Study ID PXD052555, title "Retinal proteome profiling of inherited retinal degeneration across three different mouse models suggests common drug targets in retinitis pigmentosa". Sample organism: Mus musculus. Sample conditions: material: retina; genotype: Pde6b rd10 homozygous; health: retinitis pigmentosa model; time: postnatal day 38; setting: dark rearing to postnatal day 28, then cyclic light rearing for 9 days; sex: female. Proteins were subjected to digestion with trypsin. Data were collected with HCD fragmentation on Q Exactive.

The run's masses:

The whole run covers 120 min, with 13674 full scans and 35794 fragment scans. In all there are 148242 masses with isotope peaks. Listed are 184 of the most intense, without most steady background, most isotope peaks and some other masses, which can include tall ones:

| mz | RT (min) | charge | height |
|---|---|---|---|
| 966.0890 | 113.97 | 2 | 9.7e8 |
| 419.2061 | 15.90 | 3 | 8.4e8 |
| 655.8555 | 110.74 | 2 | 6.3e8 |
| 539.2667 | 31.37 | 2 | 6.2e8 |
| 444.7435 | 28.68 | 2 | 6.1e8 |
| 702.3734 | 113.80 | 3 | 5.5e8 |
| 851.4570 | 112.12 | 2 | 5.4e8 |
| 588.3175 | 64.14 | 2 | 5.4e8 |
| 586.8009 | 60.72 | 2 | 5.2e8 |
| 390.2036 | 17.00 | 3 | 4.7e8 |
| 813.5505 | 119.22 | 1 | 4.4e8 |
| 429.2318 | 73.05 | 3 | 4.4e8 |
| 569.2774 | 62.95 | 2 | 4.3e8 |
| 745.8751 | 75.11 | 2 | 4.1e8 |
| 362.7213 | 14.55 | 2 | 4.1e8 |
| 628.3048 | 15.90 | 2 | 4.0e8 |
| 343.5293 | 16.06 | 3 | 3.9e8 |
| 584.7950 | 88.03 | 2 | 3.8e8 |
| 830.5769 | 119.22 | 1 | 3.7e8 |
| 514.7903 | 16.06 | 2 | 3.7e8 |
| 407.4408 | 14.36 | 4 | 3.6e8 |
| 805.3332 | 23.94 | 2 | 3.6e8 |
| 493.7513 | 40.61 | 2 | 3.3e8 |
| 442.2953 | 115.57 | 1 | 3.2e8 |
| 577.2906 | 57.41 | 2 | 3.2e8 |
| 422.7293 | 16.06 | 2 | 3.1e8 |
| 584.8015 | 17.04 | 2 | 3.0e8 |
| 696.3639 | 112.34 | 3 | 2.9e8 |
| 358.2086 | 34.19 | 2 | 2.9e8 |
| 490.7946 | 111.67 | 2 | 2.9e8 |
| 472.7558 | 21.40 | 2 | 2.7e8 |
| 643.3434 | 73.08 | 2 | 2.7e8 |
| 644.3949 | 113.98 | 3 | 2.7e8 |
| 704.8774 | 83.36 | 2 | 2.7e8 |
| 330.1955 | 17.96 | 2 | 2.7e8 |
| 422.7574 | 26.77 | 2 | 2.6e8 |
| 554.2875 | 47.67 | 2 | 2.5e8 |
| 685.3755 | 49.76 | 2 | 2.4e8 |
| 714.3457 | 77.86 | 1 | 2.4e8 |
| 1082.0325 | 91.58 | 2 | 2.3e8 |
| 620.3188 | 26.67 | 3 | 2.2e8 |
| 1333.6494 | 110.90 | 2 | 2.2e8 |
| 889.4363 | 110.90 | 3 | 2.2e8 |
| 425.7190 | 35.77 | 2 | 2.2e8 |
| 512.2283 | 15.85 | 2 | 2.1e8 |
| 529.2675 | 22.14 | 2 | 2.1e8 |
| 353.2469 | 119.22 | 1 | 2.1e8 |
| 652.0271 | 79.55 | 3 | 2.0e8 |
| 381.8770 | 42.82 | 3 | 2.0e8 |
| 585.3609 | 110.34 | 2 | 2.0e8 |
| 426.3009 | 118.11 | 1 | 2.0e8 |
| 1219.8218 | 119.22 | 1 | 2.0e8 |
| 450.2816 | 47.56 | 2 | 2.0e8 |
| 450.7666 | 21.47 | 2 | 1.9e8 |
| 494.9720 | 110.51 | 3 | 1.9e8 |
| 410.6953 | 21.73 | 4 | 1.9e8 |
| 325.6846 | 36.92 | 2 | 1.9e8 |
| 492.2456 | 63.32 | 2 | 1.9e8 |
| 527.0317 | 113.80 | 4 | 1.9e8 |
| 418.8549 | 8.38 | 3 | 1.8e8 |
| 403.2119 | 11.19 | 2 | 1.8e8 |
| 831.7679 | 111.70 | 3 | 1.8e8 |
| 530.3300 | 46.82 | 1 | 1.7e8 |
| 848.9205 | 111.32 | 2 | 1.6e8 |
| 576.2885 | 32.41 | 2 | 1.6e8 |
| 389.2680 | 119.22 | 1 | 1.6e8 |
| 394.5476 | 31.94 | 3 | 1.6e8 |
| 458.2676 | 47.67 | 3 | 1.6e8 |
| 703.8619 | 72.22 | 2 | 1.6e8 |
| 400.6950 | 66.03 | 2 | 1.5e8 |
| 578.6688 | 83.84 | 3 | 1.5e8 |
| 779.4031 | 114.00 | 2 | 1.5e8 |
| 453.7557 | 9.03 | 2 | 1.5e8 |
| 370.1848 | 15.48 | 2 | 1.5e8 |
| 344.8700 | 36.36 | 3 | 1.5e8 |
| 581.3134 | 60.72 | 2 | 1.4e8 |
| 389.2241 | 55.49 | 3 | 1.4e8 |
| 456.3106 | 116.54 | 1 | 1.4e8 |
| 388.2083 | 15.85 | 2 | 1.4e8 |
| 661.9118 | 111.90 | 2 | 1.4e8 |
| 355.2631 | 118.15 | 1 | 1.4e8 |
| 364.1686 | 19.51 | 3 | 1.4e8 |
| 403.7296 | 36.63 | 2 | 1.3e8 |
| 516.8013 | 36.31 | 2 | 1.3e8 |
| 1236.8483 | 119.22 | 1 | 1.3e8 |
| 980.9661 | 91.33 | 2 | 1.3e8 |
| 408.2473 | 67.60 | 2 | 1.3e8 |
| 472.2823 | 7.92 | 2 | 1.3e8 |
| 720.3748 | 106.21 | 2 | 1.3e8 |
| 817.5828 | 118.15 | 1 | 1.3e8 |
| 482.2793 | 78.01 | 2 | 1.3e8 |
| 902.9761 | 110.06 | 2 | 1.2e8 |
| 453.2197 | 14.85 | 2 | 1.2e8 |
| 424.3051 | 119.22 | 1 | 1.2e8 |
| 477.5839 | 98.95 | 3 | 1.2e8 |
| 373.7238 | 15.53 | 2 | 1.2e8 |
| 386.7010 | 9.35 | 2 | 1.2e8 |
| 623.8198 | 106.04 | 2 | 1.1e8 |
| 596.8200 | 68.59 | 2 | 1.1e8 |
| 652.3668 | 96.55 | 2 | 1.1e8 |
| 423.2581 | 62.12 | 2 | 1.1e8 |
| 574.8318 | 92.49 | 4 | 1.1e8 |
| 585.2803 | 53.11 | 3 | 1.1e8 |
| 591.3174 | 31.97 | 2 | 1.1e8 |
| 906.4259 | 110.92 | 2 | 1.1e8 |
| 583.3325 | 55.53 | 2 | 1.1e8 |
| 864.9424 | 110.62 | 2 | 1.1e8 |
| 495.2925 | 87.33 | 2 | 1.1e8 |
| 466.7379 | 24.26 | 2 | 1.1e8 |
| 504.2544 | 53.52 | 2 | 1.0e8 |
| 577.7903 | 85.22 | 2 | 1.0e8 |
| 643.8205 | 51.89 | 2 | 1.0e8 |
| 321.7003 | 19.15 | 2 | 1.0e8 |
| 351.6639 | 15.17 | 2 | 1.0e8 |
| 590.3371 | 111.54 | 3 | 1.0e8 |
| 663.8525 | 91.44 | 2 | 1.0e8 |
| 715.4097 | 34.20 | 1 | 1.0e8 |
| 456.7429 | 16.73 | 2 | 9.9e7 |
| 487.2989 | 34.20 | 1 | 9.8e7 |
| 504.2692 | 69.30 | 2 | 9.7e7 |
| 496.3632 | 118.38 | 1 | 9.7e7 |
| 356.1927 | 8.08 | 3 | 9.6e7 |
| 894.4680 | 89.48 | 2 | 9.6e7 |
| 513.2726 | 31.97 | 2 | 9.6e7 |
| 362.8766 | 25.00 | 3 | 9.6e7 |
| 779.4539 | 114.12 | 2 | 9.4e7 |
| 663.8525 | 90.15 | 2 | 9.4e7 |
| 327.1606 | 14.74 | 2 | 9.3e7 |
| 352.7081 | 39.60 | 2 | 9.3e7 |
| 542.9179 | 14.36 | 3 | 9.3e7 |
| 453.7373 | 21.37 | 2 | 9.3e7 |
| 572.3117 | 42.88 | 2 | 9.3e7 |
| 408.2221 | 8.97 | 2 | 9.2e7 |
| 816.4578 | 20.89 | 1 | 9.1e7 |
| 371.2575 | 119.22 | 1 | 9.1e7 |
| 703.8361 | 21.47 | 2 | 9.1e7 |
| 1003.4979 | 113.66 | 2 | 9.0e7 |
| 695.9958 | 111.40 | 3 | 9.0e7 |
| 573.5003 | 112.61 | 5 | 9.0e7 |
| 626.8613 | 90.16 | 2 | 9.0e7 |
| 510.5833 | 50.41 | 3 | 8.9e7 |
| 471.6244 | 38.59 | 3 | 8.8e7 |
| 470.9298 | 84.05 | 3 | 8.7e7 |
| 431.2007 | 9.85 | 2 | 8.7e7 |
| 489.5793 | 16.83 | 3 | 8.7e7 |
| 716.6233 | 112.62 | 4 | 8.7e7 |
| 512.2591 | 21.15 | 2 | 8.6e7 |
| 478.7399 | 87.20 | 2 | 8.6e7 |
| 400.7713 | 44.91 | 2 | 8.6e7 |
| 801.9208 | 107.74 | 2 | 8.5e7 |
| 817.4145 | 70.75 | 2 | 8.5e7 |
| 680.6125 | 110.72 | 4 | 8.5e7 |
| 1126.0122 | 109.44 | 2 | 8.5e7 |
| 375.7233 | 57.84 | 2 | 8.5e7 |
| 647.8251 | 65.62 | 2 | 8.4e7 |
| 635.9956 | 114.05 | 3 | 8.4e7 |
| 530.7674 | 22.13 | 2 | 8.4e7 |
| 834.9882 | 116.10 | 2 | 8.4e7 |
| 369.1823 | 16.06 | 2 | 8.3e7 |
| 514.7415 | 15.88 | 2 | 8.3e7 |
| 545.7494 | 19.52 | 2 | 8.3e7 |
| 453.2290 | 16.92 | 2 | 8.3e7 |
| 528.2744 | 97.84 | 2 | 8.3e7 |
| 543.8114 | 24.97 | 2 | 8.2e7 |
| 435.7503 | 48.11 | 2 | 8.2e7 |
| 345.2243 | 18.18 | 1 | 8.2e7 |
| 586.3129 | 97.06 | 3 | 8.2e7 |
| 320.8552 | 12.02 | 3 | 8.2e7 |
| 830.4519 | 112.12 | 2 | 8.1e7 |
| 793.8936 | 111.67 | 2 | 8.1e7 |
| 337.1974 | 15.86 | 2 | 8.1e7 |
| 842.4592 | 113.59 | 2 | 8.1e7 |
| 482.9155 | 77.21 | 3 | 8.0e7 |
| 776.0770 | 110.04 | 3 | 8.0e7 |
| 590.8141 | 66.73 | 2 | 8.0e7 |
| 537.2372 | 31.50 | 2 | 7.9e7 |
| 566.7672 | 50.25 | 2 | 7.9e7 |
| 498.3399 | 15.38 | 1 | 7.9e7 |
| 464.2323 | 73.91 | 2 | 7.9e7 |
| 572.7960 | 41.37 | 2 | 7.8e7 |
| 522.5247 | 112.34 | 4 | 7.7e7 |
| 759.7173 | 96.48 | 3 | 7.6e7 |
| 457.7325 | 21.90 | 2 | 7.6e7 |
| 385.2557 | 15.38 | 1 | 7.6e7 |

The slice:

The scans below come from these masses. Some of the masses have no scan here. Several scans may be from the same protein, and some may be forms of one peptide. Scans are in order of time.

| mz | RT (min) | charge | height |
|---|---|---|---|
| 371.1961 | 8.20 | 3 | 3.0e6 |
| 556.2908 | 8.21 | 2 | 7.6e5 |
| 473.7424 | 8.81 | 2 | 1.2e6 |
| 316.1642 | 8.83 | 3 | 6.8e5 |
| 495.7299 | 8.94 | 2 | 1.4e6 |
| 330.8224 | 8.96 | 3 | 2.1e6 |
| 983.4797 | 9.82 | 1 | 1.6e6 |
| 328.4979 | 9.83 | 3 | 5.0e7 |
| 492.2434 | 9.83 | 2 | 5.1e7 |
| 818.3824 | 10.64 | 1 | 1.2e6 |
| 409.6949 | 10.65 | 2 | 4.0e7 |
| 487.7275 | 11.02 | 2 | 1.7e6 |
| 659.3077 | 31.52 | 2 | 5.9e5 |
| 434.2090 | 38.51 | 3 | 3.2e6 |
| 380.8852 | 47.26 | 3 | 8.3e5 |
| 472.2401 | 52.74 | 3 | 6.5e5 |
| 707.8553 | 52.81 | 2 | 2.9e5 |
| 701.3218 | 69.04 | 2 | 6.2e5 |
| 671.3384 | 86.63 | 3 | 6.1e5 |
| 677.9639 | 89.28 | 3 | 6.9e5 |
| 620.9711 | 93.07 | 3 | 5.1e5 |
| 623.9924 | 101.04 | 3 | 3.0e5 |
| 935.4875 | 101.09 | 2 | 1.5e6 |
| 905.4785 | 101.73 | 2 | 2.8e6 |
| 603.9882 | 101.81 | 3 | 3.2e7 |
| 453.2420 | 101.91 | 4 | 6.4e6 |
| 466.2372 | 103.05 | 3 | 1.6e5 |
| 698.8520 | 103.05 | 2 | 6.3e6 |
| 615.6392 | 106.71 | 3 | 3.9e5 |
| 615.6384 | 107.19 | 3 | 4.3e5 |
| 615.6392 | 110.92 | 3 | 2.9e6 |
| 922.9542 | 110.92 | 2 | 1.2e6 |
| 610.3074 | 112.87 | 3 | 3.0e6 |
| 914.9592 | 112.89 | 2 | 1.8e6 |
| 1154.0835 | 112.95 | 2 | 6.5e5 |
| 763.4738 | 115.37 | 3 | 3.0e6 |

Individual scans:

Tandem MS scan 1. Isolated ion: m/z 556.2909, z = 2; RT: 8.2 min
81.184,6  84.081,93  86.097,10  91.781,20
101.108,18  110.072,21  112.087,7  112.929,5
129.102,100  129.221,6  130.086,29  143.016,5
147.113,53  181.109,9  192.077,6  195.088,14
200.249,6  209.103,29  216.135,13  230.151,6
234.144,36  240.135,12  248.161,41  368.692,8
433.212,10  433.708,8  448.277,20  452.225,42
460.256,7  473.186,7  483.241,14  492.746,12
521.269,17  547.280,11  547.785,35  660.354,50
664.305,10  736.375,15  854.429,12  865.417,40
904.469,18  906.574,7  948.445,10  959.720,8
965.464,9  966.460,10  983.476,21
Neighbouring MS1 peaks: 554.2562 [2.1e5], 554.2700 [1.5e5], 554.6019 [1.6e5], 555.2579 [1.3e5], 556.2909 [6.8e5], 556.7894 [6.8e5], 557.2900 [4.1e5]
What it could be:
#1 KEGHPDTLSK (high)
Assignments: 147.113 [y1 +K]; 234.144 [y2 +S]; 448.277 [y4 +TL]; 660.354 [y6 +PD]; 854.429 [y8 +GH]; 983.476 [y9 +E]; 452.225 [b4]; 664.305 [b6 +PD]; 965.464 [b9 +TLS]; 483.241 [b9^2+]; 129.102 [y1-H2O]; 130.086 [y1-NH3]; 216.135 [y2-H2O]; 966.460 [y9-NH3]; 240.135 [b2-H2O]; 948.445 [b9-NH3]; 101.108 [a1]; 230.151 [a2]; 547.280 [prec-H2O^2+]; 547.785 [prec-NH3^2+]; 195.088 [internal GH]; 84.081 [imm. K-NH3]; 86.097 [imm. L/I]; 110.072 [imm. H]

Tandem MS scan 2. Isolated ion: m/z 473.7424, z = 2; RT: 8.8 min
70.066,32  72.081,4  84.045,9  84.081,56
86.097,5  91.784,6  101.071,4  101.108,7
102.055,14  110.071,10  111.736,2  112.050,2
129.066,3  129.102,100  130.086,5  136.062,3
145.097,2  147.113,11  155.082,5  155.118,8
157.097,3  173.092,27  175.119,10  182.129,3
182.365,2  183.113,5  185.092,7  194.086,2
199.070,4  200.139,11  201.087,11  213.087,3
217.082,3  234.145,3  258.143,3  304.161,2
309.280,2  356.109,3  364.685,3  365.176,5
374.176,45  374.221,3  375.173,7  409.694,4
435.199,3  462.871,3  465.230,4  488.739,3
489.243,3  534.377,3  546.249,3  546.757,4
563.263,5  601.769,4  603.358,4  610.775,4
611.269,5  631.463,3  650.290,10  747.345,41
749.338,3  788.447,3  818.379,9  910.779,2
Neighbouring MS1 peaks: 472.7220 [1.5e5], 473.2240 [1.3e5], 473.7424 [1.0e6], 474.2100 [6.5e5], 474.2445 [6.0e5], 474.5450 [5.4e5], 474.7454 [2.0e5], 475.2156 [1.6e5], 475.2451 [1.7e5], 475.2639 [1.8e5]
What it could be:
#1 KAPSQMER (high)
Assignments: 175.119 [y1 +R]; 304.161 [y2 +E]; 435.199 [y3 +M]; 563.263 [y4 +Q]; 650.290 [y5 +S]; 747.345 [y6 +P]; 374.176 [y6^2+]; 818.379 [y7 +A]; 409.694 [y7^2+]; 200.139 [b2 +KA]; 182.129 [b2-H2O]; 183.113 [b2-NH3]; 101.108 [a1]; 465.230 [prec-NH3^2+]; 70.066 [imm. P]; 84.045 [imm. E-H2O]; 84.081 [imm. K-NH3]; 101.071 [imm. Q]; 102.055 [imm. E]

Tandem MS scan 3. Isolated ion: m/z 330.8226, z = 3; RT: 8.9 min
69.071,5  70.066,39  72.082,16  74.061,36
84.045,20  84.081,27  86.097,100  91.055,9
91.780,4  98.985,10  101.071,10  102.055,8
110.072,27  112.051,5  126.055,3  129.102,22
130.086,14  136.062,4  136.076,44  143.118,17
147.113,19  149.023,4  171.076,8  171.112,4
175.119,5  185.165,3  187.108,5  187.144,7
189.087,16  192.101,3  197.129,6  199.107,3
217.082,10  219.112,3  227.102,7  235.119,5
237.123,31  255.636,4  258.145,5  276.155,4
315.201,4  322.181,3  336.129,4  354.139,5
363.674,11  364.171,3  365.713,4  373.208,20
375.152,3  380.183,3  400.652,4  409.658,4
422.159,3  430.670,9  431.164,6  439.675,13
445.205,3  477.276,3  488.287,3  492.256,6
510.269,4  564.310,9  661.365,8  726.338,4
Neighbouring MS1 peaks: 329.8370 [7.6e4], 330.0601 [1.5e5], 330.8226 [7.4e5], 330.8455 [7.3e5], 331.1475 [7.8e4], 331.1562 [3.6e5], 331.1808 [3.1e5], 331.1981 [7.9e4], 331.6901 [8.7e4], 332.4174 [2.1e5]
What it could be:
#1 TYSEHPEK (high)
Assignments: 147.113 [y1 +K]; 74.061 [y1^2+]; 276.155 [y2 +E]; 373.208 [y3 +P]; 187.108 [y3^2+]; 510.269 [y4 +H]; 255.636 [y4^2+]; 726.338 [y6 +SE]; 363.674 [y6^2+]; 445.205 [y7^2+ +Y]; 129.102 [y1-H2O]; 130.086 [y1-NH3]; 258.145 [y2-H2O]; 492.256 [y4-H2O]; 237.123 [a2]; 336.129 [internal SEH-H2O]; 354.139 [internal SEH]; 70.066 [imm. P]; 84.045 [imm. E-H2O]; 84.081 [imm. K-NH3]; 102.055 [imm. E]; 110.072 [imm. H]; 136.076 [imm. Y]

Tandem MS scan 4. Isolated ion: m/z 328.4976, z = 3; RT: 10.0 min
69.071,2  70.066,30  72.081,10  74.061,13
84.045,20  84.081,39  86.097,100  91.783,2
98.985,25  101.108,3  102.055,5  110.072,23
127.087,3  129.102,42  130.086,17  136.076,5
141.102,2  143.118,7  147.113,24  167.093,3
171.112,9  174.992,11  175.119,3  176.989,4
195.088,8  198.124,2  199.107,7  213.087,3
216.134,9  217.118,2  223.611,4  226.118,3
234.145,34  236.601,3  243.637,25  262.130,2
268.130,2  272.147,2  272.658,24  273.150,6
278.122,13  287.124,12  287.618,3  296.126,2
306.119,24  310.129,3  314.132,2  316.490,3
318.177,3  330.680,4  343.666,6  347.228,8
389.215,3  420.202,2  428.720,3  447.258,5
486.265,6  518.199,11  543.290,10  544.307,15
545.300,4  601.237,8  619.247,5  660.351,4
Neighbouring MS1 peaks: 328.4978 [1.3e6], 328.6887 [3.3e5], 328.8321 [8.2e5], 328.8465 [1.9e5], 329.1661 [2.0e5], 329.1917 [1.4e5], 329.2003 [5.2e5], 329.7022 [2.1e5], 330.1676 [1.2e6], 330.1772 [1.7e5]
Against scan 1, this peptide measures about 128.10 Da lighter. Recurring here: scan 1's y1, y2 and y6.
What it could be:
#1 EGHPDTLSK (high)
Assignments: 147.113 [y1 +K]; 74.061 [y1^2+]; 234.145 [y2 +S]; 347.228 [y3 +L]; 660.351 [y6 +PDT]; 330.680 [y6^2+]; 129.102 [y1-H2O]; 130.086 [y1-NH3]; 216.134 [y2-H2O]; 217.118 [y2-NH3]; 273.150 [y5-H2O^2+]; 306.119 [b3-H2O]; 518.199 [b5-H2O]; 619.247 [b6-H2O]; 310.129 [b6-H2O^2+]; 102.055 [a1]; 167.093 [internal GH-CO]; 195.088 [internal GH]; 213.087 [internal PD]; 314.132 [internal PDT]; 70.066 [imm. P]; 84.045 [imm. E-H2O]; 84.081 [imm. K-NH3]; 86.097 [imm. L/I]; 101.108 [imm. K]; 110.072 [imm. H]

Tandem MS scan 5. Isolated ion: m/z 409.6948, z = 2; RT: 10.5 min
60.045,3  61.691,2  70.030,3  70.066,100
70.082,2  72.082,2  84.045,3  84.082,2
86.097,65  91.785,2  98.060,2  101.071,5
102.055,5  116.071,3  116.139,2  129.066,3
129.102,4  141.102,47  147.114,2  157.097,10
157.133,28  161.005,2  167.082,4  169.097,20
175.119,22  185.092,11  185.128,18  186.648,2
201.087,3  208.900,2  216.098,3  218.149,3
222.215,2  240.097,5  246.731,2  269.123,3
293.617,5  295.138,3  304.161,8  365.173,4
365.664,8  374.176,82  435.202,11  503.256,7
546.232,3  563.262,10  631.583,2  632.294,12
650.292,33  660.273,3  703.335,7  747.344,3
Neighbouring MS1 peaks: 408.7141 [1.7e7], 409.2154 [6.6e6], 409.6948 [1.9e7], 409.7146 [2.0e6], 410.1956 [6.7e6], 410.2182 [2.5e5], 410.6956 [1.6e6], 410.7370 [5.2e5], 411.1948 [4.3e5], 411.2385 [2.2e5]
Compared with scan 2, this peptide measures about 128.10 Da lighter. Recurring here: scan 2's y1, y2, y3, y4, y5, y6 and y6^2+.
What it could be:
#1 APSQMER (high)
Assignments: 175.119 [y1 +R]; 304.161 [y2 +E]; 435.202 [y3 +M]; 563.262 [y4 +Q]; 650.292 [y5 +S]; 747.344 [y6 +P]; 374.176 [y6^2+]; 169.097 [b2 +AP]; 546.232 [y4-NH3]; 365.173 [y6-H2O^2+]; 365.664 [y6-NH3^2+]; 141.102 [a2]; 157.097 [internal PS-CO]; 167.082 [internal PS-H2O]; 185.092 [internal PS]; 216.098 [internal SQ]; 60.045 [imm. S]; 70.066 [imm. P]; 84.045 [imm. E-H2O]; 101.071 [imm. Q]; 102.055 [imm. E]

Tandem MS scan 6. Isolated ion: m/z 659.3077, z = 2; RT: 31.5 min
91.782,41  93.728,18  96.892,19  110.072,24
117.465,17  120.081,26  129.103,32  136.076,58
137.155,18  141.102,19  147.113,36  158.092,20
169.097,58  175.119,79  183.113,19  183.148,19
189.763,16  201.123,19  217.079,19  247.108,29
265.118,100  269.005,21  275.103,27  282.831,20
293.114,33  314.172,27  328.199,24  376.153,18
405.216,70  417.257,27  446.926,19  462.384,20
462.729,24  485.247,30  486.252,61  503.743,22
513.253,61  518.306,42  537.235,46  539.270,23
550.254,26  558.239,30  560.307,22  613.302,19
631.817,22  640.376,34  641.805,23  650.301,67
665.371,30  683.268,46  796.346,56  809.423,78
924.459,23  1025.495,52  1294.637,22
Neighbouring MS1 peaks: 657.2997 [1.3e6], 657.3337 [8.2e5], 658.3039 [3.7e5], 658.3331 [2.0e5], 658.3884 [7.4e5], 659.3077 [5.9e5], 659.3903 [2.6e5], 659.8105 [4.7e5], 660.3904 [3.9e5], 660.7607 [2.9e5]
What it could be:
#1 EYTDGSFTNRK (high)
Assignments: 147.113 [y1 +K]; 417.257 [y3 +NR]; 518.306 [y4 +T]; 665.371 [y5 +F]; 809.423 [y7 +GS]; 405.216 [y7^2+]; 924.459 [y8 +D]; 462.729 [y8^2+]; 1025.495 [y9 +T]; 513.253 [y9^2+]; 293.114 [b2 +EY]; 129.103 [y1-H2O]; 275.103 [b2-H2O]; 376.153 [b3-H2O]; 265.118 [a2]; 650.301 [prec-H2O^2+]; 120.081 [imm. F]; 136.076 [imm. Y]

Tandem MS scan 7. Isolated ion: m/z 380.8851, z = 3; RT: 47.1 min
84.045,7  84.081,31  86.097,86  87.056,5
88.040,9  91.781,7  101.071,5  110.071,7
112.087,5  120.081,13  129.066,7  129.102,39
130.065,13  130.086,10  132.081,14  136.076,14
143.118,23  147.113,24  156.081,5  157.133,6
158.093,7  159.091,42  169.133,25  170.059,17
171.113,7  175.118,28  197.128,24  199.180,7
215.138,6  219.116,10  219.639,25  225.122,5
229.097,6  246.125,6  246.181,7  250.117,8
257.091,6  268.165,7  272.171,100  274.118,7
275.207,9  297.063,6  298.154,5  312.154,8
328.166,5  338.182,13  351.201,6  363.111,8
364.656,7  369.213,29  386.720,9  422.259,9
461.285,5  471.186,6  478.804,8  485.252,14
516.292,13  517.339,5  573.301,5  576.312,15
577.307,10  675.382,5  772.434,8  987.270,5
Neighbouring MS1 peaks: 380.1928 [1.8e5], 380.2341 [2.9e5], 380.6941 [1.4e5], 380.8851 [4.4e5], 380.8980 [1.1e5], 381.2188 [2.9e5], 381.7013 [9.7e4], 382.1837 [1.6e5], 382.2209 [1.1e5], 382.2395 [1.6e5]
What it could be:
#1 PVATPVDWKK (high)
Assignments: 147.113 [y1 +K]; 275.207 [y2 +K]; 461.285 [y3 +W]; 576.312 [y4 +D]; 675.382 [y5 +V]; 772.434 [y6 +P]; 386.720 [y6^2+]; 197.128 [b2 +PV]; 268.165 [b3 +A]; 369.213 [b4 +T]; 129.102 [y1-H2O]; 130.086 [y1-NH3]; 351.201 [b4-H2O]; 169.133 [a2]; 312.154 [internal PVD]; 84.081 [imm. K-NH3]; 88.040 [imm. D]; 159.091 [imm. W]

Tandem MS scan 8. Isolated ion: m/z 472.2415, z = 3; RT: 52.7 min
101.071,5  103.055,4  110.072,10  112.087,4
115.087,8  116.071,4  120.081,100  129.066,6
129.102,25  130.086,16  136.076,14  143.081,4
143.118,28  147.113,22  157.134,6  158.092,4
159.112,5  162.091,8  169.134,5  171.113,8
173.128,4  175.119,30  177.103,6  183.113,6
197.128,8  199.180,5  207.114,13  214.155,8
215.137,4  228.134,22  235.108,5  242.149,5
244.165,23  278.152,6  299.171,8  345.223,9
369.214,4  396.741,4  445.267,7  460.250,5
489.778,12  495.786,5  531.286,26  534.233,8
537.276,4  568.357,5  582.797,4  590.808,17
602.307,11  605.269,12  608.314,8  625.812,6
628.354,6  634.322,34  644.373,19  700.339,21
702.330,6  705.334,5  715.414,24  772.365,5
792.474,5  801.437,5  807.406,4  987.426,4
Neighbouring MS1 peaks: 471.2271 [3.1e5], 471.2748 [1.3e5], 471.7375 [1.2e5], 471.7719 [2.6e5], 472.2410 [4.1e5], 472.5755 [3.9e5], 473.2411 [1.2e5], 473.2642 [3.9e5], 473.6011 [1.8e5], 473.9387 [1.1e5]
What it could be:
#1 FSSDRTIAQYAR (high)
Assignments: 175.119 [y1 +R]; 537.276 [y4 +QYA]; 608.314 [y5 +A]; 489.778 [y8^2+ +RTI]; 590.808 [y10^2+ +SD]; 634.322 [y11^2+ +S]; 235.108 [b2 +FS]; 807.406 [b7]; 158.092 [y1-NH3]; 625.812 [y11-NH3^2+]; 207.114 [a2]; 101.071 [imm. Q]; 112.087 [imm. R-NH3]; 120.081 [imm. F]; 136.076 [imm. Y]

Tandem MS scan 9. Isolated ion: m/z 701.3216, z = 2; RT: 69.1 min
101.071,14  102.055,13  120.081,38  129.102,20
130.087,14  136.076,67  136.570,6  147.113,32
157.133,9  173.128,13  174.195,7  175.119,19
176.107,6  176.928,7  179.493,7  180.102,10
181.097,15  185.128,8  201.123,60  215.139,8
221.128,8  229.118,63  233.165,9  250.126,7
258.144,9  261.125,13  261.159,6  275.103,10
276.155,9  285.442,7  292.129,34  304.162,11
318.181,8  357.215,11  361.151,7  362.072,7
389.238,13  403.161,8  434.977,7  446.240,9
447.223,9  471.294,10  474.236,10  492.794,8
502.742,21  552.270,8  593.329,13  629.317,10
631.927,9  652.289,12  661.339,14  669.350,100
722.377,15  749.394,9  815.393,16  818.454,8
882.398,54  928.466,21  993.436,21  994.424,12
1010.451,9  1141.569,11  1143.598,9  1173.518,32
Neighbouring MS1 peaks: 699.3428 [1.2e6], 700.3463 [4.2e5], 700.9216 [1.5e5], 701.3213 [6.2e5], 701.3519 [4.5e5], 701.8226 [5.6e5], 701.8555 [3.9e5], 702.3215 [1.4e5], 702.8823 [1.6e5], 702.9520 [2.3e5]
What it could be:
#1 VEYQC[+57.0215]EGFLEK (high)
Assignments: 147.113 [y1 +K]; 276.155 [y2 +E]; 389.238 [y3 +L]; 593.329 [y5 +GF]; 722.377 [y6 +E]; 882.398 [y7 +C[+57.0215]]; 1010.451 [y8 +Q]; 1173.518 [y9 +Y]; 229.118 [b2 +VE]; 129.102 [y1-H2O]; 130.087 [y1-NH3]; 258.144 [y2-H2O]; 993.436 [y8-NH3]; 201.123 [a2]; 233.165 [internal FL-CO]; 261.159 [internal FL]; 292.129 [internal YQ]; 318.181 [internal GFL]; 447.223 [internal EGFL]; 101.071 [imm. Q]; 102.055 [imm. E]; 120.081 [imm. F]; 136.076 [imm. Y]

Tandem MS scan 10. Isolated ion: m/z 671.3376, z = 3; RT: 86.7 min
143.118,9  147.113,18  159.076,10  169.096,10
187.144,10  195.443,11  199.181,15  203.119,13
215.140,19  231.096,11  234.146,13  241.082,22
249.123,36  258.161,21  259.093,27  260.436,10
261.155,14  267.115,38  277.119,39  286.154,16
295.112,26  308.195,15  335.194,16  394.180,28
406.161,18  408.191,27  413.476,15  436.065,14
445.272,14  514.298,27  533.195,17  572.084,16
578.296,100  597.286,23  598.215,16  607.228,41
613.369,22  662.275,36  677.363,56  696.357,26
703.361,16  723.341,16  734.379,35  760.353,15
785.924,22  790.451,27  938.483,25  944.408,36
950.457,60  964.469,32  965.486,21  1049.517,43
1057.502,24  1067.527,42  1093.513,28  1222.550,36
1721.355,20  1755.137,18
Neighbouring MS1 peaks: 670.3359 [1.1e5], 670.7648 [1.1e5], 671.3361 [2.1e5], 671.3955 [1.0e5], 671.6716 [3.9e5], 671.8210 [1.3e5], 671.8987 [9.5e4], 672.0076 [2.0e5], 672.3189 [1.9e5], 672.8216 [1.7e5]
What it could be:
#1 FRSETITEEELVGLM[+15.9949]NK (high)
Assignments: 147.113 [y1 +K]; 261.155 [y2 +N]; 408.191 [y3 +M[+15.9949]]; 578.296 [y5 +GL]; 677.363 [y6 +V]; 790.451 [y7 +L]; 696.357 [y12^2+]; 734.379 [b6]; 964.469 [b8 +TE]; 1093.513 [b9 +E]; 1222.550 [b10 +E]; 514.298 [y5-CH4SO]; 613.369 [y6-CH4SO]
Looks chimeric with: M[+15.9949]FVGGLSWDTSK/2 at m/z 672.32, with 234.146 [y2]; 295.112 [b2]; 335.194 [y3]; 394.180 [b3]; 950.457 [y9]; 1049.517 [y10]

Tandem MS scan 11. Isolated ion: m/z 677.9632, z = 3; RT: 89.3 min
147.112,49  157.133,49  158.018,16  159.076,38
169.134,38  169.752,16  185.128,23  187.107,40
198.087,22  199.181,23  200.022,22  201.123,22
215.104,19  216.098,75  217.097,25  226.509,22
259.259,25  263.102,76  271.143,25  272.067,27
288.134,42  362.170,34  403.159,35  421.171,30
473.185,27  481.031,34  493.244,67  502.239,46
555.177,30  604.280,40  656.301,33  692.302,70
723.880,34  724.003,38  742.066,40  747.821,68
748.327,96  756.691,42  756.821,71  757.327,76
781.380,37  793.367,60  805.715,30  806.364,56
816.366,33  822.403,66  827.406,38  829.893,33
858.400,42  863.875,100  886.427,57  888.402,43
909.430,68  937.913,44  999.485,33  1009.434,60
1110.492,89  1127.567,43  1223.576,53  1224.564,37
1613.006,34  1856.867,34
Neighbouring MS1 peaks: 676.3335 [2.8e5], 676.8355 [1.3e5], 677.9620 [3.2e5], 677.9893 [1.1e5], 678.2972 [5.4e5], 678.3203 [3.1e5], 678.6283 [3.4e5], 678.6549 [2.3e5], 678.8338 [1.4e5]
What it could be:
#1 GTFDVEC[+57.0215]LTTDHYTGGMK (high)
Assignments: 147.112 [y1 +K]; 493.244 [y5]; 656.301 [y6 +Y]; 793.367 [y7 +H]; 1009.434 [y9 +TD]; 1110.492 [y10 +T]; 1223.576 [y11 +L]; 692.302 [y12^2+ +C[+57.0215]]; 756.821 [y13^2+ +E]; 806.364 [y14^2+ +V]; 863.875 [y15^2+ +D]; 159.076 [b2 +GT]; 421.171 [b4 +FD]; 747.821 [y13-H2O^2+]; 748.327 [y13-NH3^2+]; 288.134 [b3-H2O]; 403.159 [b4-H2O]; 502.239 [b5-H2O]; 198.087 [internal TGG-H2O]; 216.098 [internal TGG]; 362.170 [internal FDV]; 757.327 [y13^2+ 13C]

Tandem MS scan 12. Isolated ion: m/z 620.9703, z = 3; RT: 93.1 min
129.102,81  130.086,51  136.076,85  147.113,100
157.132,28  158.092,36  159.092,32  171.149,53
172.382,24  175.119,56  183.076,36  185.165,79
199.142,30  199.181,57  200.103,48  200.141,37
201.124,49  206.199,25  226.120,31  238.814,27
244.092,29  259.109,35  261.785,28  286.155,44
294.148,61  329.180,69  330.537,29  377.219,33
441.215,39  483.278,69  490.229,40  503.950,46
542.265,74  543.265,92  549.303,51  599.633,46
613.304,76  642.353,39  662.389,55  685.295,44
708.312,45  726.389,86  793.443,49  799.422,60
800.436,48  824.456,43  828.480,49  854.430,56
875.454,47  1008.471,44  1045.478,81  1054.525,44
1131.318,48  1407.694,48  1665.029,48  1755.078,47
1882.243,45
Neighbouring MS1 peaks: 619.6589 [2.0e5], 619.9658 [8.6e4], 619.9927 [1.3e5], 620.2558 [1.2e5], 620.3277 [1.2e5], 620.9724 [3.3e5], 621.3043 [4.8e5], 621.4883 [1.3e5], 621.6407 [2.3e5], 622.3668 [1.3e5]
What it could be:
#1 EFRQM[+15.9949]VEAQLATFM[+15.9949]K (high)
Assignments: 147.113 [y1 +K]; 294.148 [y2 +M[+15.9949]]; 441.215 [y3 +F]; 542.265 [y4 +T]; 613.304 [y5 +A]; 726.389 [y6 +L]; 1054.525 [y9 +EAQ]; 708.312 [b5]; 129.102 [y1-H2O]; 130.086 [y1-NH3]; 377.219 [y3-CH4SO]; 549.303 [y5-CH4SO]; 662.389 [y6-CH4SO]; 259.109 [b2-H2O]; 543.265 [b4-H2O]

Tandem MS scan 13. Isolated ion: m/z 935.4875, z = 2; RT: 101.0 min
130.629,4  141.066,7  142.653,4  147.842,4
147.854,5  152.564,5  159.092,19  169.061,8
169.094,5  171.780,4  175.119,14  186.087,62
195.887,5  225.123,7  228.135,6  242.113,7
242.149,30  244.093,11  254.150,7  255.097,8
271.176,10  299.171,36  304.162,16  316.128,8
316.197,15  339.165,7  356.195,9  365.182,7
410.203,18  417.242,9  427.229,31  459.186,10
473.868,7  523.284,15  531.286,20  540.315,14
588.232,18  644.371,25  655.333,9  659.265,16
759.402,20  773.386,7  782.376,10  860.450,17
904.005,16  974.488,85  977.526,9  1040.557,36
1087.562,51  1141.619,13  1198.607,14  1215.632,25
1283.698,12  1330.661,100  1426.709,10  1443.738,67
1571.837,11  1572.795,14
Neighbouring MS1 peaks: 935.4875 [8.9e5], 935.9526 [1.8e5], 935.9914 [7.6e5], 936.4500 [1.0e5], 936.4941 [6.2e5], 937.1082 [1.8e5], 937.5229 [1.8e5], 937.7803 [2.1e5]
What it could be:
#1 ANLQIDQINTDLNLER (high)
Assignments: 175.119 [y1 +R]; 304.162 [y2 +E]; 417.242 [y3 +L]; 531.286 [y4 +N]; 644.371 [y5 +L]; 759.402 [y6 +D]; 860.450 [y7 +T]; 974.488 [y8 +N]; 1087.562 [y9 +I]; 1215.632 [y10 +Q]; 1330.661 [y11 +D]; 1443.738 [y12 +I]; 186.087 [b2 +AN]; 299.171 [b3 +L]; 427.229 [b4 +Q]; 540.315 [b5 +I]; 655.333 [b6 +D]; 1198.607 [y10-NH3]; 1426.709 [y12-NH3]; 169.061 [b2-NH3]; 410.203 [b4-NH3]; 523.284 [b5-NH3]; 271.176 [a3]; 228.135 [internal NL]; 242.149 [internal LQ]; 244.093 [internal DQ]; 356.195 [internal NLQ]

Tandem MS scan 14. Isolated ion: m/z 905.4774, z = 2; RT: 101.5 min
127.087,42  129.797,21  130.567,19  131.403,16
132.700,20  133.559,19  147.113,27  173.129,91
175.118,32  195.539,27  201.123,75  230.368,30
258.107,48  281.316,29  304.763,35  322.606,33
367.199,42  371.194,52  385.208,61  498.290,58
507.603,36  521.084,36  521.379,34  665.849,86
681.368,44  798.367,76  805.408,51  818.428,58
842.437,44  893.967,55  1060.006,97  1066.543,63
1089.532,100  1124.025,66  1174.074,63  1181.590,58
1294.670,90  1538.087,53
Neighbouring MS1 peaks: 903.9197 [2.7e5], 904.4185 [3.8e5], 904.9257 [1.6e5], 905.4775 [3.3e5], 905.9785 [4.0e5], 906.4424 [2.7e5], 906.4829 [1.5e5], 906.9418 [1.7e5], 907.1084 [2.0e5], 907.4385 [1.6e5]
What it could be:
#1 SITTIIDTFHQYSRK (high)
Assignments: 147.113 [y1 +K]; 681.368 [y5]; 818.428 [y6 +H]; 1066.543 [y8 +TF]; 201.123 [b2 +SI]; 385.208 [b4-H2O]; 498.290 [b5-H2O]; 173.129 [a2]

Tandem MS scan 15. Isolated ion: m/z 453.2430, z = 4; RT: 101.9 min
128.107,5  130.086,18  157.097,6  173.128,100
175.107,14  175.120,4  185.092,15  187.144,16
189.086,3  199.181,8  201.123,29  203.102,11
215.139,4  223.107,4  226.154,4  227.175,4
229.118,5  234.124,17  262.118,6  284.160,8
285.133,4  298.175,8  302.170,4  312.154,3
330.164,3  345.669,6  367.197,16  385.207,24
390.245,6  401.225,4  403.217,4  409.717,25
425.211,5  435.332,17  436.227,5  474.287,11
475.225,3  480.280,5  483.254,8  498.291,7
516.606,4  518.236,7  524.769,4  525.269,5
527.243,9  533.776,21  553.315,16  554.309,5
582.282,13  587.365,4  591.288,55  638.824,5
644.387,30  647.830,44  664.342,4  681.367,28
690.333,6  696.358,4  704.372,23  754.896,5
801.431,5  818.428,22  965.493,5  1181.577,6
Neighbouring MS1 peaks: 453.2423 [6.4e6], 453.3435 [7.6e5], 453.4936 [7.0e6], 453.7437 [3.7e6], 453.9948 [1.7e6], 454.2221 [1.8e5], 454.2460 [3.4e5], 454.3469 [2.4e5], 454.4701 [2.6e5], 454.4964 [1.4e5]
Same neutral mass as scan 14, at another charge and at about the same time. Recurring here: scan 14's b2, y5 and y6.
What it could be:
#1 SITTIIDTFHQYSRK (high)
Assignments: 390.245 [y3 +SRK]; 553.315 [y4 +Y]; 681.367 [y5 +Q]; 818.428 [y6 +H]; 409.717 [y6^2+]; 965.493 [y7 +F]; 483.254 [y7^2+]; 533.776 [y8^2+ +T]; 1181.577 [y9 +D]; 591.288 [y9^2+]; 647.830 [y10^2+ +I]; 704.372 [y11^2+ +I]; 754.896 [y12^2+ +T]; 201.123 [b2 +SI]; 302.170 [b3 +T]; 403.217 [b4 +T]; 130.086 [y1-NH3]; 664.342 [y5-NH3]; 524.769 [y8-H2O^2+]; 582.282 [y9-H2O^2+]; 638.824 [y10-H2O^2+]; 284.160 [b3-H2O]; 385.207 [b4-H2O]; 498.291 [b5-H2O]; 173.128 [a2]; 175.107 [internal TT-CO]; 185.092 [internal TT-H2O]; 187.144 [internal IT-CO]; 199.181 [internal II-CO]; 203.102 [internal TT]; 215.139 [internal IT]; 227.175 [internal II]; 229.118 [internal ID]; 285.133 [internal FH]; 312.154 [internal IDT-H2O]; 330.164 [internal IDT]; 525.269 [y8-H2O^2+ 13C]

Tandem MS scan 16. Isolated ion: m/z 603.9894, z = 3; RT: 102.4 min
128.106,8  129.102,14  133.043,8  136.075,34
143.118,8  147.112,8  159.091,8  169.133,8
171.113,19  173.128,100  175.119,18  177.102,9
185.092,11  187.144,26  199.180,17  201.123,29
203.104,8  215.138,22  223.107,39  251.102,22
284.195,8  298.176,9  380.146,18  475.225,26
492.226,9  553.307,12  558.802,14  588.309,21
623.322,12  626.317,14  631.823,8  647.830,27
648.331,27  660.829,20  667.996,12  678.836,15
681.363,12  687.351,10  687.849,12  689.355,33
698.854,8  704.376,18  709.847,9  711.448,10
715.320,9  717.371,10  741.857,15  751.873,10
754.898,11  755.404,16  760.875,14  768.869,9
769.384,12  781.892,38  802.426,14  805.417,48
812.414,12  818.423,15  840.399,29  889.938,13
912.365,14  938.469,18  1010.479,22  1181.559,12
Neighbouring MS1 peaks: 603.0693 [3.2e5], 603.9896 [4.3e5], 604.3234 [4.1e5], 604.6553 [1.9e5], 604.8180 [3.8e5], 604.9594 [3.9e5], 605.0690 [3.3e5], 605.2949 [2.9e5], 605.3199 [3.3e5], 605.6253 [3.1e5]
Same neutral mass as scan 15, in a different charge state and at about the same time. The peaks in common include scan 15's b2, y4, y5, y6, y9, y10^2+, y11^2+ and y12^2+.
What it could be:
#1 SITTIIDTFHQYSRK (high)
Assignments: 147.112 [y1 +K]; 553.307 [y4 +YSR]; 681.363 [y5 +Q]; 818.423 [y6 +H]; 1181.559 [y9 +DTF]; 647.830 [y10^2+ +I]; 704.376 [y11^2+ +I]; 754.898 [y12^2+ +T]; 805.417 [y13^2+ +T]; 201.123 [b2 +SI]; 129.102 [y1-H2O]; 173.128 [a2]; 136.075 [imm. Y]; 648.331 [y10^2+ 13C]; 755.404 [y12^2+ 13C]

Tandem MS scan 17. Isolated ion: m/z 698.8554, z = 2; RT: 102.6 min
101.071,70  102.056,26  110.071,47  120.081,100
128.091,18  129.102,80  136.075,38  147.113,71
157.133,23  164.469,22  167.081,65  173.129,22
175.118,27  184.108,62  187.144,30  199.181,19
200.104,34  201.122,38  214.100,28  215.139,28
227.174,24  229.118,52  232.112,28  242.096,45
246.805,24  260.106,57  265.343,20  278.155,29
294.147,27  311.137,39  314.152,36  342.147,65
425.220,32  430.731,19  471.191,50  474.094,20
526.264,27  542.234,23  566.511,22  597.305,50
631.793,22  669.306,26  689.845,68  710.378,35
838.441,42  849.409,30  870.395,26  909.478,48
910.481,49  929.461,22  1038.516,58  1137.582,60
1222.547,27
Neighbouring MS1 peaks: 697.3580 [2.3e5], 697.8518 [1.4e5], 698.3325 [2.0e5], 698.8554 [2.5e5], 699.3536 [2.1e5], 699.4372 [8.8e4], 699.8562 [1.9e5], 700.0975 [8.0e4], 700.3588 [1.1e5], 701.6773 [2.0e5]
What it could be:
#1 QMVEAQLATFMK (high)
Assignments: 147.113 [y1 +K]; 278.155 [y2 +M]; 425.220 [y3 +F]; 526.264 [y4 +T]; 597.305 [y5 +A]; 710.378 [y6 +L]; 838.441 [y7 +Q]; 909.478 [y8 +A]; 1038.516 [y9 +E]; 1137.582 [y10 +V]; 260.106 [b2 +QM]; 129.102 [y1-H2O]; 242.096 [b2-H2O]; 342.147 [b3-NH3]; 471.191 [b4-NH3]; 542.234 [b5-NH3]; 669.306 [b6-H2O]; 101.071 [a1]; 232.112 [a2]; 689.845 [prec-H2O^2+]; 201.122 [internal VE-CO]; 229.118 [internal VE]; 120.081 [imm. F]; 910.481 [y8 13C]

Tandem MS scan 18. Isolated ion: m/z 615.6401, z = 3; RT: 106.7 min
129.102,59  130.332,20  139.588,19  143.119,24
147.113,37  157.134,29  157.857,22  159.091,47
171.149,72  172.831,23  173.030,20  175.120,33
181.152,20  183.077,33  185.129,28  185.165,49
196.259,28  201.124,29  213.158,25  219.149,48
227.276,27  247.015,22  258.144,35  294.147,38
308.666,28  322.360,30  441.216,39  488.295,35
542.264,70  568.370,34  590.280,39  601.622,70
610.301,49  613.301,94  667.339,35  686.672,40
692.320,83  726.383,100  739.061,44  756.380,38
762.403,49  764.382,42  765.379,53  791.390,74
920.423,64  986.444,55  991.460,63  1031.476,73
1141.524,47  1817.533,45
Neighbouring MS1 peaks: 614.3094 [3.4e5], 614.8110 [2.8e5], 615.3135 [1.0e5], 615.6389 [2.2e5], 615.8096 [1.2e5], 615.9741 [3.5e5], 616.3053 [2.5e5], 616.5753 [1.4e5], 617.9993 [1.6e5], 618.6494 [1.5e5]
Compared with scan 12, this peptide measures about 15.99 Da lighter. The peaks in common include that scan's y1, y2, y3, y4, y5 and y6. Moved by the same mass: that scan's b5 to 692.320.
What it could be:
#1 EFRQMVEAQLATFM[+15.9949]K (high)
Assignments: 147.113 [y1 +K]; 294.147 [y2 +M[+15.9949]]; 441.216 [y3 +F]; 542.264 [y4 +T]; 613.301 [y5 +A]; 726.383 [y6 +L]; 692.320 [b5]; 791.390 [b6 +V]; 920.423 [b7 +E]; 991.460 [b8 +A]; 129.102 [y1-H2O]

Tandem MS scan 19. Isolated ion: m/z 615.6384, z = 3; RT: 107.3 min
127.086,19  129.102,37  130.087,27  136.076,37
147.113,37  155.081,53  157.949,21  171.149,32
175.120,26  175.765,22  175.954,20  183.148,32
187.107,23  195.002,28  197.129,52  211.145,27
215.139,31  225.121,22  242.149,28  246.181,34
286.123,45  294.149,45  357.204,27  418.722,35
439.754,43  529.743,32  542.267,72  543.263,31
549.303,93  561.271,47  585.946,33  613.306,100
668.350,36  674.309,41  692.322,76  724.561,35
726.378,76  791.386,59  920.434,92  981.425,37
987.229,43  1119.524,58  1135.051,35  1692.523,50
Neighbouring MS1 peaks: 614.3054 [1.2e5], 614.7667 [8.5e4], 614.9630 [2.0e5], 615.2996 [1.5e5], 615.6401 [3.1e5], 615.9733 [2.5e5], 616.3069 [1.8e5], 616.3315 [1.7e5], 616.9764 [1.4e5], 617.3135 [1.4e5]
The same precursor as scan 18. Recurring here: that scan's b5, b6, b7, y1, y2, y4, y5 and y6.
What it could be:
#1 EFRQMVEAQLATFM[+15.9949]K (high)
Assignments: 147.113 [y1 +K]; 294.149 [y2 +M[+15.9949]]; 542.267 [y4 +TF]; 613.306 [y5 +A]; 726.378 [y6 +L]; 561.271 [b4]; 692.322 [b5 +M]; 791.386 [b6 +V]; 920.434 [b7 +E]; 1119.524 [b9 +AQ]; 129.102 [y1-H2O]; 130.087 [y1-NH3]; 549.303 [y5-CH4SO]; 418.722 [y7-H2O^2+]; 543.263 [b4-H2O]; 674.309 [b5-H2O]; 242.149 [internal QL]

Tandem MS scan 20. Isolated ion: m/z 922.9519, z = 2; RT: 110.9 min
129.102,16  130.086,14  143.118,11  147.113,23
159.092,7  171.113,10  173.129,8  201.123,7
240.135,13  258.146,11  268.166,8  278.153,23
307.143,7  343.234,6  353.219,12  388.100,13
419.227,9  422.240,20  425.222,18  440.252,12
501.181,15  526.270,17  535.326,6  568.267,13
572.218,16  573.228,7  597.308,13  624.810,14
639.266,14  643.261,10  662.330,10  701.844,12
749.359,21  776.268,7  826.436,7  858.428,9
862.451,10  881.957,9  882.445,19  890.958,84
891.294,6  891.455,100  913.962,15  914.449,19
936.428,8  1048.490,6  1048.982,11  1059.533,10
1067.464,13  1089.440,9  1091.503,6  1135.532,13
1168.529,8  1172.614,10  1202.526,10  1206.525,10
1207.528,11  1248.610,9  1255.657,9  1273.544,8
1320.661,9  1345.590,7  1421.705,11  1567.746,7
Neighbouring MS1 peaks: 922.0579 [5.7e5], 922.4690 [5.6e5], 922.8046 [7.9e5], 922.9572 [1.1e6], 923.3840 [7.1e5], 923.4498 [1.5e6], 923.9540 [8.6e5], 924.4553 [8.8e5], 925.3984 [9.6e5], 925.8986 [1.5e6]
Against scan 12, the neutral mass is about 16.00 Da lighter. Shared peaks include scan 12's y1. Shifted by that mass: scan 12's y2 to 278.153, y3 to 425.222, y4 to 526.270, y5 to 597.308.
What it could be:
#1 EFRQM[+15.9949]VEAQLATFMK (high)
Assignments: 147.113 [y1 +K]; 278.153 [y2 +M]; 425.222 [y3 +F]; 526.270 [y4 +T]; 597.308 [y5 +A]; 858.428 [y14^2+]; 936.428 [b7]; 1135.532 [b9 +AQ]; 568.267 [b9^2+]; 1248.610 [b10 +L]; 624.810 [b10^2+]; 1567.746 [b13 +ATF]; 129.102 [y1-H2O]; 130.086 [y1-NH3]; 826.436 [y14-CH4SO^2+]; 701.844 [b12-H2O^2+]; 890.958 [prec-CH4SO^2+]; 913.962 [prec-H2O^2+]; 914.449 [prec-NH3^2+]; 891.455 [prec-CH4SO^2+ 13C]

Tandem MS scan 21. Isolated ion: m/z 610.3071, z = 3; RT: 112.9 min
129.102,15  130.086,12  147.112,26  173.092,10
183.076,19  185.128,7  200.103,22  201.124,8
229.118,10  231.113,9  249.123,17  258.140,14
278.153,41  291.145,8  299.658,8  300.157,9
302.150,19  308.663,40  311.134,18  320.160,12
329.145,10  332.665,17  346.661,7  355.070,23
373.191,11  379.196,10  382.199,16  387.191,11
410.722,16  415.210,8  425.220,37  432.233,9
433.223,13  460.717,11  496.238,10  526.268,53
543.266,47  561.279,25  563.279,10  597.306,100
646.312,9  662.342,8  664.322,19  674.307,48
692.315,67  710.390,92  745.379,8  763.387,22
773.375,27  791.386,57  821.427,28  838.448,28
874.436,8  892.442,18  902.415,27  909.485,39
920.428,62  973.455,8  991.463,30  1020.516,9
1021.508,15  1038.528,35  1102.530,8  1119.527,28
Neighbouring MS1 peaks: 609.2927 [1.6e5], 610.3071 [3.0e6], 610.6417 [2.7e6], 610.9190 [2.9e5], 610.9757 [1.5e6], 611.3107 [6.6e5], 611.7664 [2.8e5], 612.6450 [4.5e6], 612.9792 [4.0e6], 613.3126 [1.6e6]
Compared with scan 20, the neutral mass is about 15.99 Da lighter. Recurring here: that scan's y1, y2, y3, y4 and y5. Moved by the same mass: that scan's b7 to 920.428, b9 to 1119.527.
What it could be:
#1 EFRQMVEAQLATFMK (high)
Assignments: 147.112 [y1 +K]; 278.153 [y2 +M]; 425.220 [y3 +F]; 526.268 [y4 +T]; 597.306 [y5 +A]; 710.390 [y6 +L]; 838.448 [y7 +Q]; 909.485 [y8 +A]; 1038.528 [y9 +E]; 433.223 [b3 +EFR]; 561.279 [b4 +Q]; 692.315 [b5 +M]; 346.661 [b5^2+]; 791.386 [b6 +V]; 920.428 [b7 +E]; 460.717 [b7^2+]; 991.463 [b8 +A]; 496.238 [b8^2+]; 1119.527 [b9 +Q]; 129.102 [y1-H2O]; 130.086 [y1-NH3]; 821.427 [y7-NH3]; 410.722 [y7-H2O^2+]; 1020.516 [y9-H2O]; 1021.508 [y9-NH3]; 415.210 [b3-H2O]; 543.266 [b4-H2O]; 674.307 [b5-H2O]; 773.375 [b6-H2O]; 387.191 [b6-H2O^2+]; 902.415 [b7-H2O]; 973.455 [b8-H2O]; 249.123 [a2]; 664.322 [a5]; 763.387 [a6]; 173.092 [internal AT]; 185.128 [internal LA]; 200.103 [internal AQ]; 201.124 [internal VE-CO]; 229.118 [internal VE]; 300.157 [internal VEA]; 302.150 [internal ATF-H2O]; 311.134 [internal EAQ-H2O]; 320.160 [internal ATF]; 329.145 [internal EAQ]; 432.233 [internal FRQ]; 563.279 [internal FRQM]

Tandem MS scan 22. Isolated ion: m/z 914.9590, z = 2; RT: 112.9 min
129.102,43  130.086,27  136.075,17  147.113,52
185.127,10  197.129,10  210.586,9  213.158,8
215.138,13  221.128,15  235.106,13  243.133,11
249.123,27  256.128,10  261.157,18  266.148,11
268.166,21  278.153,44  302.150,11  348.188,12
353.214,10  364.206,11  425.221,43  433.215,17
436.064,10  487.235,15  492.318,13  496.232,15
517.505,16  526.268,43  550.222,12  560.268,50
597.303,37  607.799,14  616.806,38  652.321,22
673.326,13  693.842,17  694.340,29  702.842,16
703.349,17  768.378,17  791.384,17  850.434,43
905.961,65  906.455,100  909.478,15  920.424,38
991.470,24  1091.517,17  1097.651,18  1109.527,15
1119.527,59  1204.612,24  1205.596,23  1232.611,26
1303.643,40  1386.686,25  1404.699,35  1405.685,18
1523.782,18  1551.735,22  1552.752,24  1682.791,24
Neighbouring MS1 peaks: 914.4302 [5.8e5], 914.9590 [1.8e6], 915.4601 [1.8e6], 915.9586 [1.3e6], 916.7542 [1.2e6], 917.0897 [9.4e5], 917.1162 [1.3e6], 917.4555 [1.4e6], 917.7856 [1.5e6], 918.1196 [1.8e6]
The same neutral mass as scan 21, in a different charge state and at about the same time. The peaks in common include that scan's b8^2+, b9, y1, y2, y3, y4, y5 and y8.
What it could be:
#1 EFRQMVEAQLATFMK (high)
Assignments: 147.113 [y1 +K]; 278.153 [y2 +M]; 425.221 [y3 +F]; 526.268 [y4 +T]; 597.303 [y5 +A]; 909.478 [y8 +AQL]; 850.434 [y14^2+]; 433.215 [b3 +EFR]; 791.384 [b6 +QMV]; 920.424 [b7 +E]; 991.470 [b8 +A]; 496.232 [b8^2+]; 1119.527 [b9 +Q]; 560.268 [b9^2+]; 1232.611 [b10 +L]; 616.806 [b10^2+]; 1303.643 [b11 +A]; 652.321 [b11^2+]; 1404.699 [b12 +T]; 702.842 [b12^2+]; 1551.735 [b13 +F]; 1682.791 [b14 +M]; 129.102 [y1-H2O]; 130.086 [y1-NH3]; 768.378 [y13-NH3^2+]; 487.235 [b8-H2O^2+]; 607.799 [b10-H2O^2+]; 1386.686 [b12-H2O]; 693.842 [b12-H2O^2+]; 694.340 [b12-NH3^2+]; 249.123 [a2]; 1204.612 [a10]; 905.961 [prec-H2O^2+]; 906.455 [prec-NH3^2+]; 185.127 [internal LA]; 703.349 [b12^2+ 13C]; 1552.752 [b13 13C]

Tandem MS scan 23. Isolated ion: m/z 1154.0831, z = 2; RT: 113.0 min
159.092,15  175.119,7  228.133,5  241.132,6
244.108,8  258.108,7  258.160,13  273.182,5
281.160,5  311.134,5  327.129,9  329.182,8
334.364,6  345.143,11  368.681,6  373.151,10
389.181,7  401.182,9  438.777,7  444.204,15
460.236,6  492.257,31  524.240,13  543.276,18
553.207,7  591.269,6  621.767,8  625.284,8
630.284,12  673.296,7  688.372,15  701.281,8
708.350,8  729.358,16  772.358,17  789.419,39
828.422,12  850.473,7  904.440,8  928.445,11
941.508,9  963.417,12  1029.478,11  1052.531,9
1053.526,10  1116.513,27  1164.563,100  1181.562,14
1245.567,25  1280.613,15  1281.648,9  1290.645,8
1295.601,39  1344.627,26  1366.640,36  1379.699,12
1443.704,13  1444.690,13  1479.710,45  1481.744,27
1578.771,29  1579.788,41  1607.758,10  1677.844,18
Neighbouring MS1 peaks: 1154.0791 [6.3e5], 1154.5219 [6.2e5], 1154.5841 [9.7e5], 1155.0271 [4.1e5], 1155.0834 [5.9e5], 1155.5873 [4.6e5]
What it could be:
#1 WVDTQVVLAMPYDTPVPGYR (high)
Assignments: 175.119 [y1 +R]; 492.257 [y4 +PGY]; 688.372 [y6 +PV]; 789.419 [y7 +T]; 904.440 [y8 +D]; 1164.563 [y10 +PY]; 1295.601 [y11 +M]; 1366.640 [y12 +A]; 1479.710 [y13 +L]; 1578.771 [y14 +V]; 1677.844 [y15 +V]; 401.182 [b3 +WVD]; 630.284 [b5 +TQ]; 729.358 [b6 +V]; 828.422 [b7 +V]; 941.508 [b8 +L]; 1052.531 [y19-NH3^2+]; 258.160 [a2]; 228.133 [internal QV]; 329.182 [internal TQV]; 444.204 [internal VDTQ]; 159.092 [imm. W]; 1579.788 [y14 13C]
Looks chimeric with: WGEAGAEYVVESTGVFTTM[+15.9949]EK/2 at m/z 1154.02, with 244.108 [b2]; 373.151 [b3]; 524.240 [y4]; 625.284 [y5]; 701.281 [b7]; 928.445 [y8]; 963.417 [b9]; 1116.513 [y10]; 1245.567 [y11]; 1344.627 [y12]; 1443.704 [y13]

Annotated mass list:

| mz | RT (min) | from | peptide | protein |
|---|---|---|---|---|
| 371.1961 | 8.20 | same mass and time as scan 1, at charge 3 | KEGHPDTLSK | S100a9 |
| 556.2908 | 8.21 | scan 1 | KEGHPDTLSK | S100a9 |
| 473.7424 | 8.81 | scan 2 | KAPSQMER | S100a9 |
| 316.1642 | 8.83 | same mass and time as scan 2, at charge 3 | KAPSQMER | S100a9 |
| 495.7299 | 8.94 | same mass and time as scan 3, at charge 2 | TYSEHPEK | Cp |
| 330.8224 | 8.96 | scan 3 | TYSEHPEK | Cp |
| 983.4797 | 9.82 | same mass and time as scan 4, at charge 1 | EGHPDTLSK | S100a9 |
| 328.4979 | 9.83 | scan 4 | EGHPDTLSK | S100a9 |
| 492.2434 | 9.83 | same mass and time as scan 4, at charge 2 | EGHPDTLSK | S100a9 |
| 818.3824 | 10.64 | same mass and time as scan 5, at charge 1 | APSQMER | S100a9 |
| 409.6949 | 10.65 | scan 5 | APSQMER | S100a9 |
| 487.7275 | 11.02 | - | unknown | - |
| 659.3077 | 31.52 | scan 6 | EYTDGSFTNRK | Cp |
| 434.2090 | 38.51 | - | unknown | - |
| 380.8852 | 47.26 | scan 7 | PVATPVDWKK | Prdx6 |
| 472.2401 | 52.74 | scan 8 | FSSDRTIAQYAR | Pygm |
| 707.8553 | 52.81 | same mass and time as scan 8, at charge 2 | FSSDRTIAQYAR | Pygm |
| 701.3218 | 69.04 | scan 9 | VEYQC[+57.0215]EGFLEK | Myo5a |
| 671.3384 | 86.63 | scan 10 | FRSETITEEELVGLM[+15.9949]NK | Cbr1 |
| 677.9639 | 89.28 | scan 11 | GTFDVEC[+57.0215]LTTDHYTGGMK | Cp |
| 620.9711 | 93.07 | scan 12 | EFRQM[+15.9949]VEAQLATFM[+15.9949]K | S100a9 |
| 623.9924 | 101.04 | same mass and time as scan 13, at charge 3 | ANLQIDQINTDLNLER | Myh9 |
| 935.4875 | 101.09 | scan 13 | ANLQIDQINTDLNLER | Myh9 |
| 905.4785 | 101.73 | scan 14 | SITTIIDTFHQYSRK | S100a9 |
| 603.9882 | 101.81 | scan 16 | SITTIIDTFHQYSRK | S100a9 |
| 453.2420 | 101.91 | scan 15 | SITTIIDTFHQYSRK | S100a9 |
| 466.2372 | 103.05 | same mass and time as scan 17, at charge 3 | QMVEAQLATFMK | S100a9 |
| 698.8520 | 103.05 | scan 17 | QMVEAQLATFMK | S100a9 |
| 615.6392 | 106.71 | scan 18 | EFRQMVEAQLATFM[+15.9949]K | S100a9 |
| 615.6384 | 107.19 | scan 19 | EFRQMVEAQLATFM[+15.9949]K | S100a9 |
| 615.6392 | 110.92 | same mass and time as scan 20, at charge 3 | EFRQM[+15.9949]VEAQLATFMK | S100a9 |
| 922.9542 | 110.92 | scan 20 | EFRQM[+15.9949]VEAQLATFMK | S100a9 |
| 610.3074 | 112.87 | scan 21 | EFRQMVEAQLATFMK | S100a9 |
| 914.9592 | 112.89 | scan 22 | EFRQMVEAQLATFMK | S100a9 |
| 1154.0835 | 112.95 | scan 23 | WVDTQVVLAMPYDTPVPGYR | Pygm |
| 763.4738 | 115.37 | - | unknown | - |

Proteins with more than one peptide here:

- Scans 1, 2, 4, 5, 12, 14, 15, 16, 17, 18, 19, 20, 21 and 22: 7 peptides of Protein S100-A9 (S100a9, P31725). These scans cover residues 4-35 and 37-51 of its 113 residues.
- Scans 3, 6 and 11: 3 peptides of Ceruloplasmin (Cp, Q61147). These scans cover residues 426-436, 688-705 and 932-939 of its 1061 residues.
- Scans 8 and 23: 2 peptides of Glycogen phosphorylase, muscle form (Pygm, Q9WUB3). These scans cover residues 216-235 and 812-823 of its 842 residues.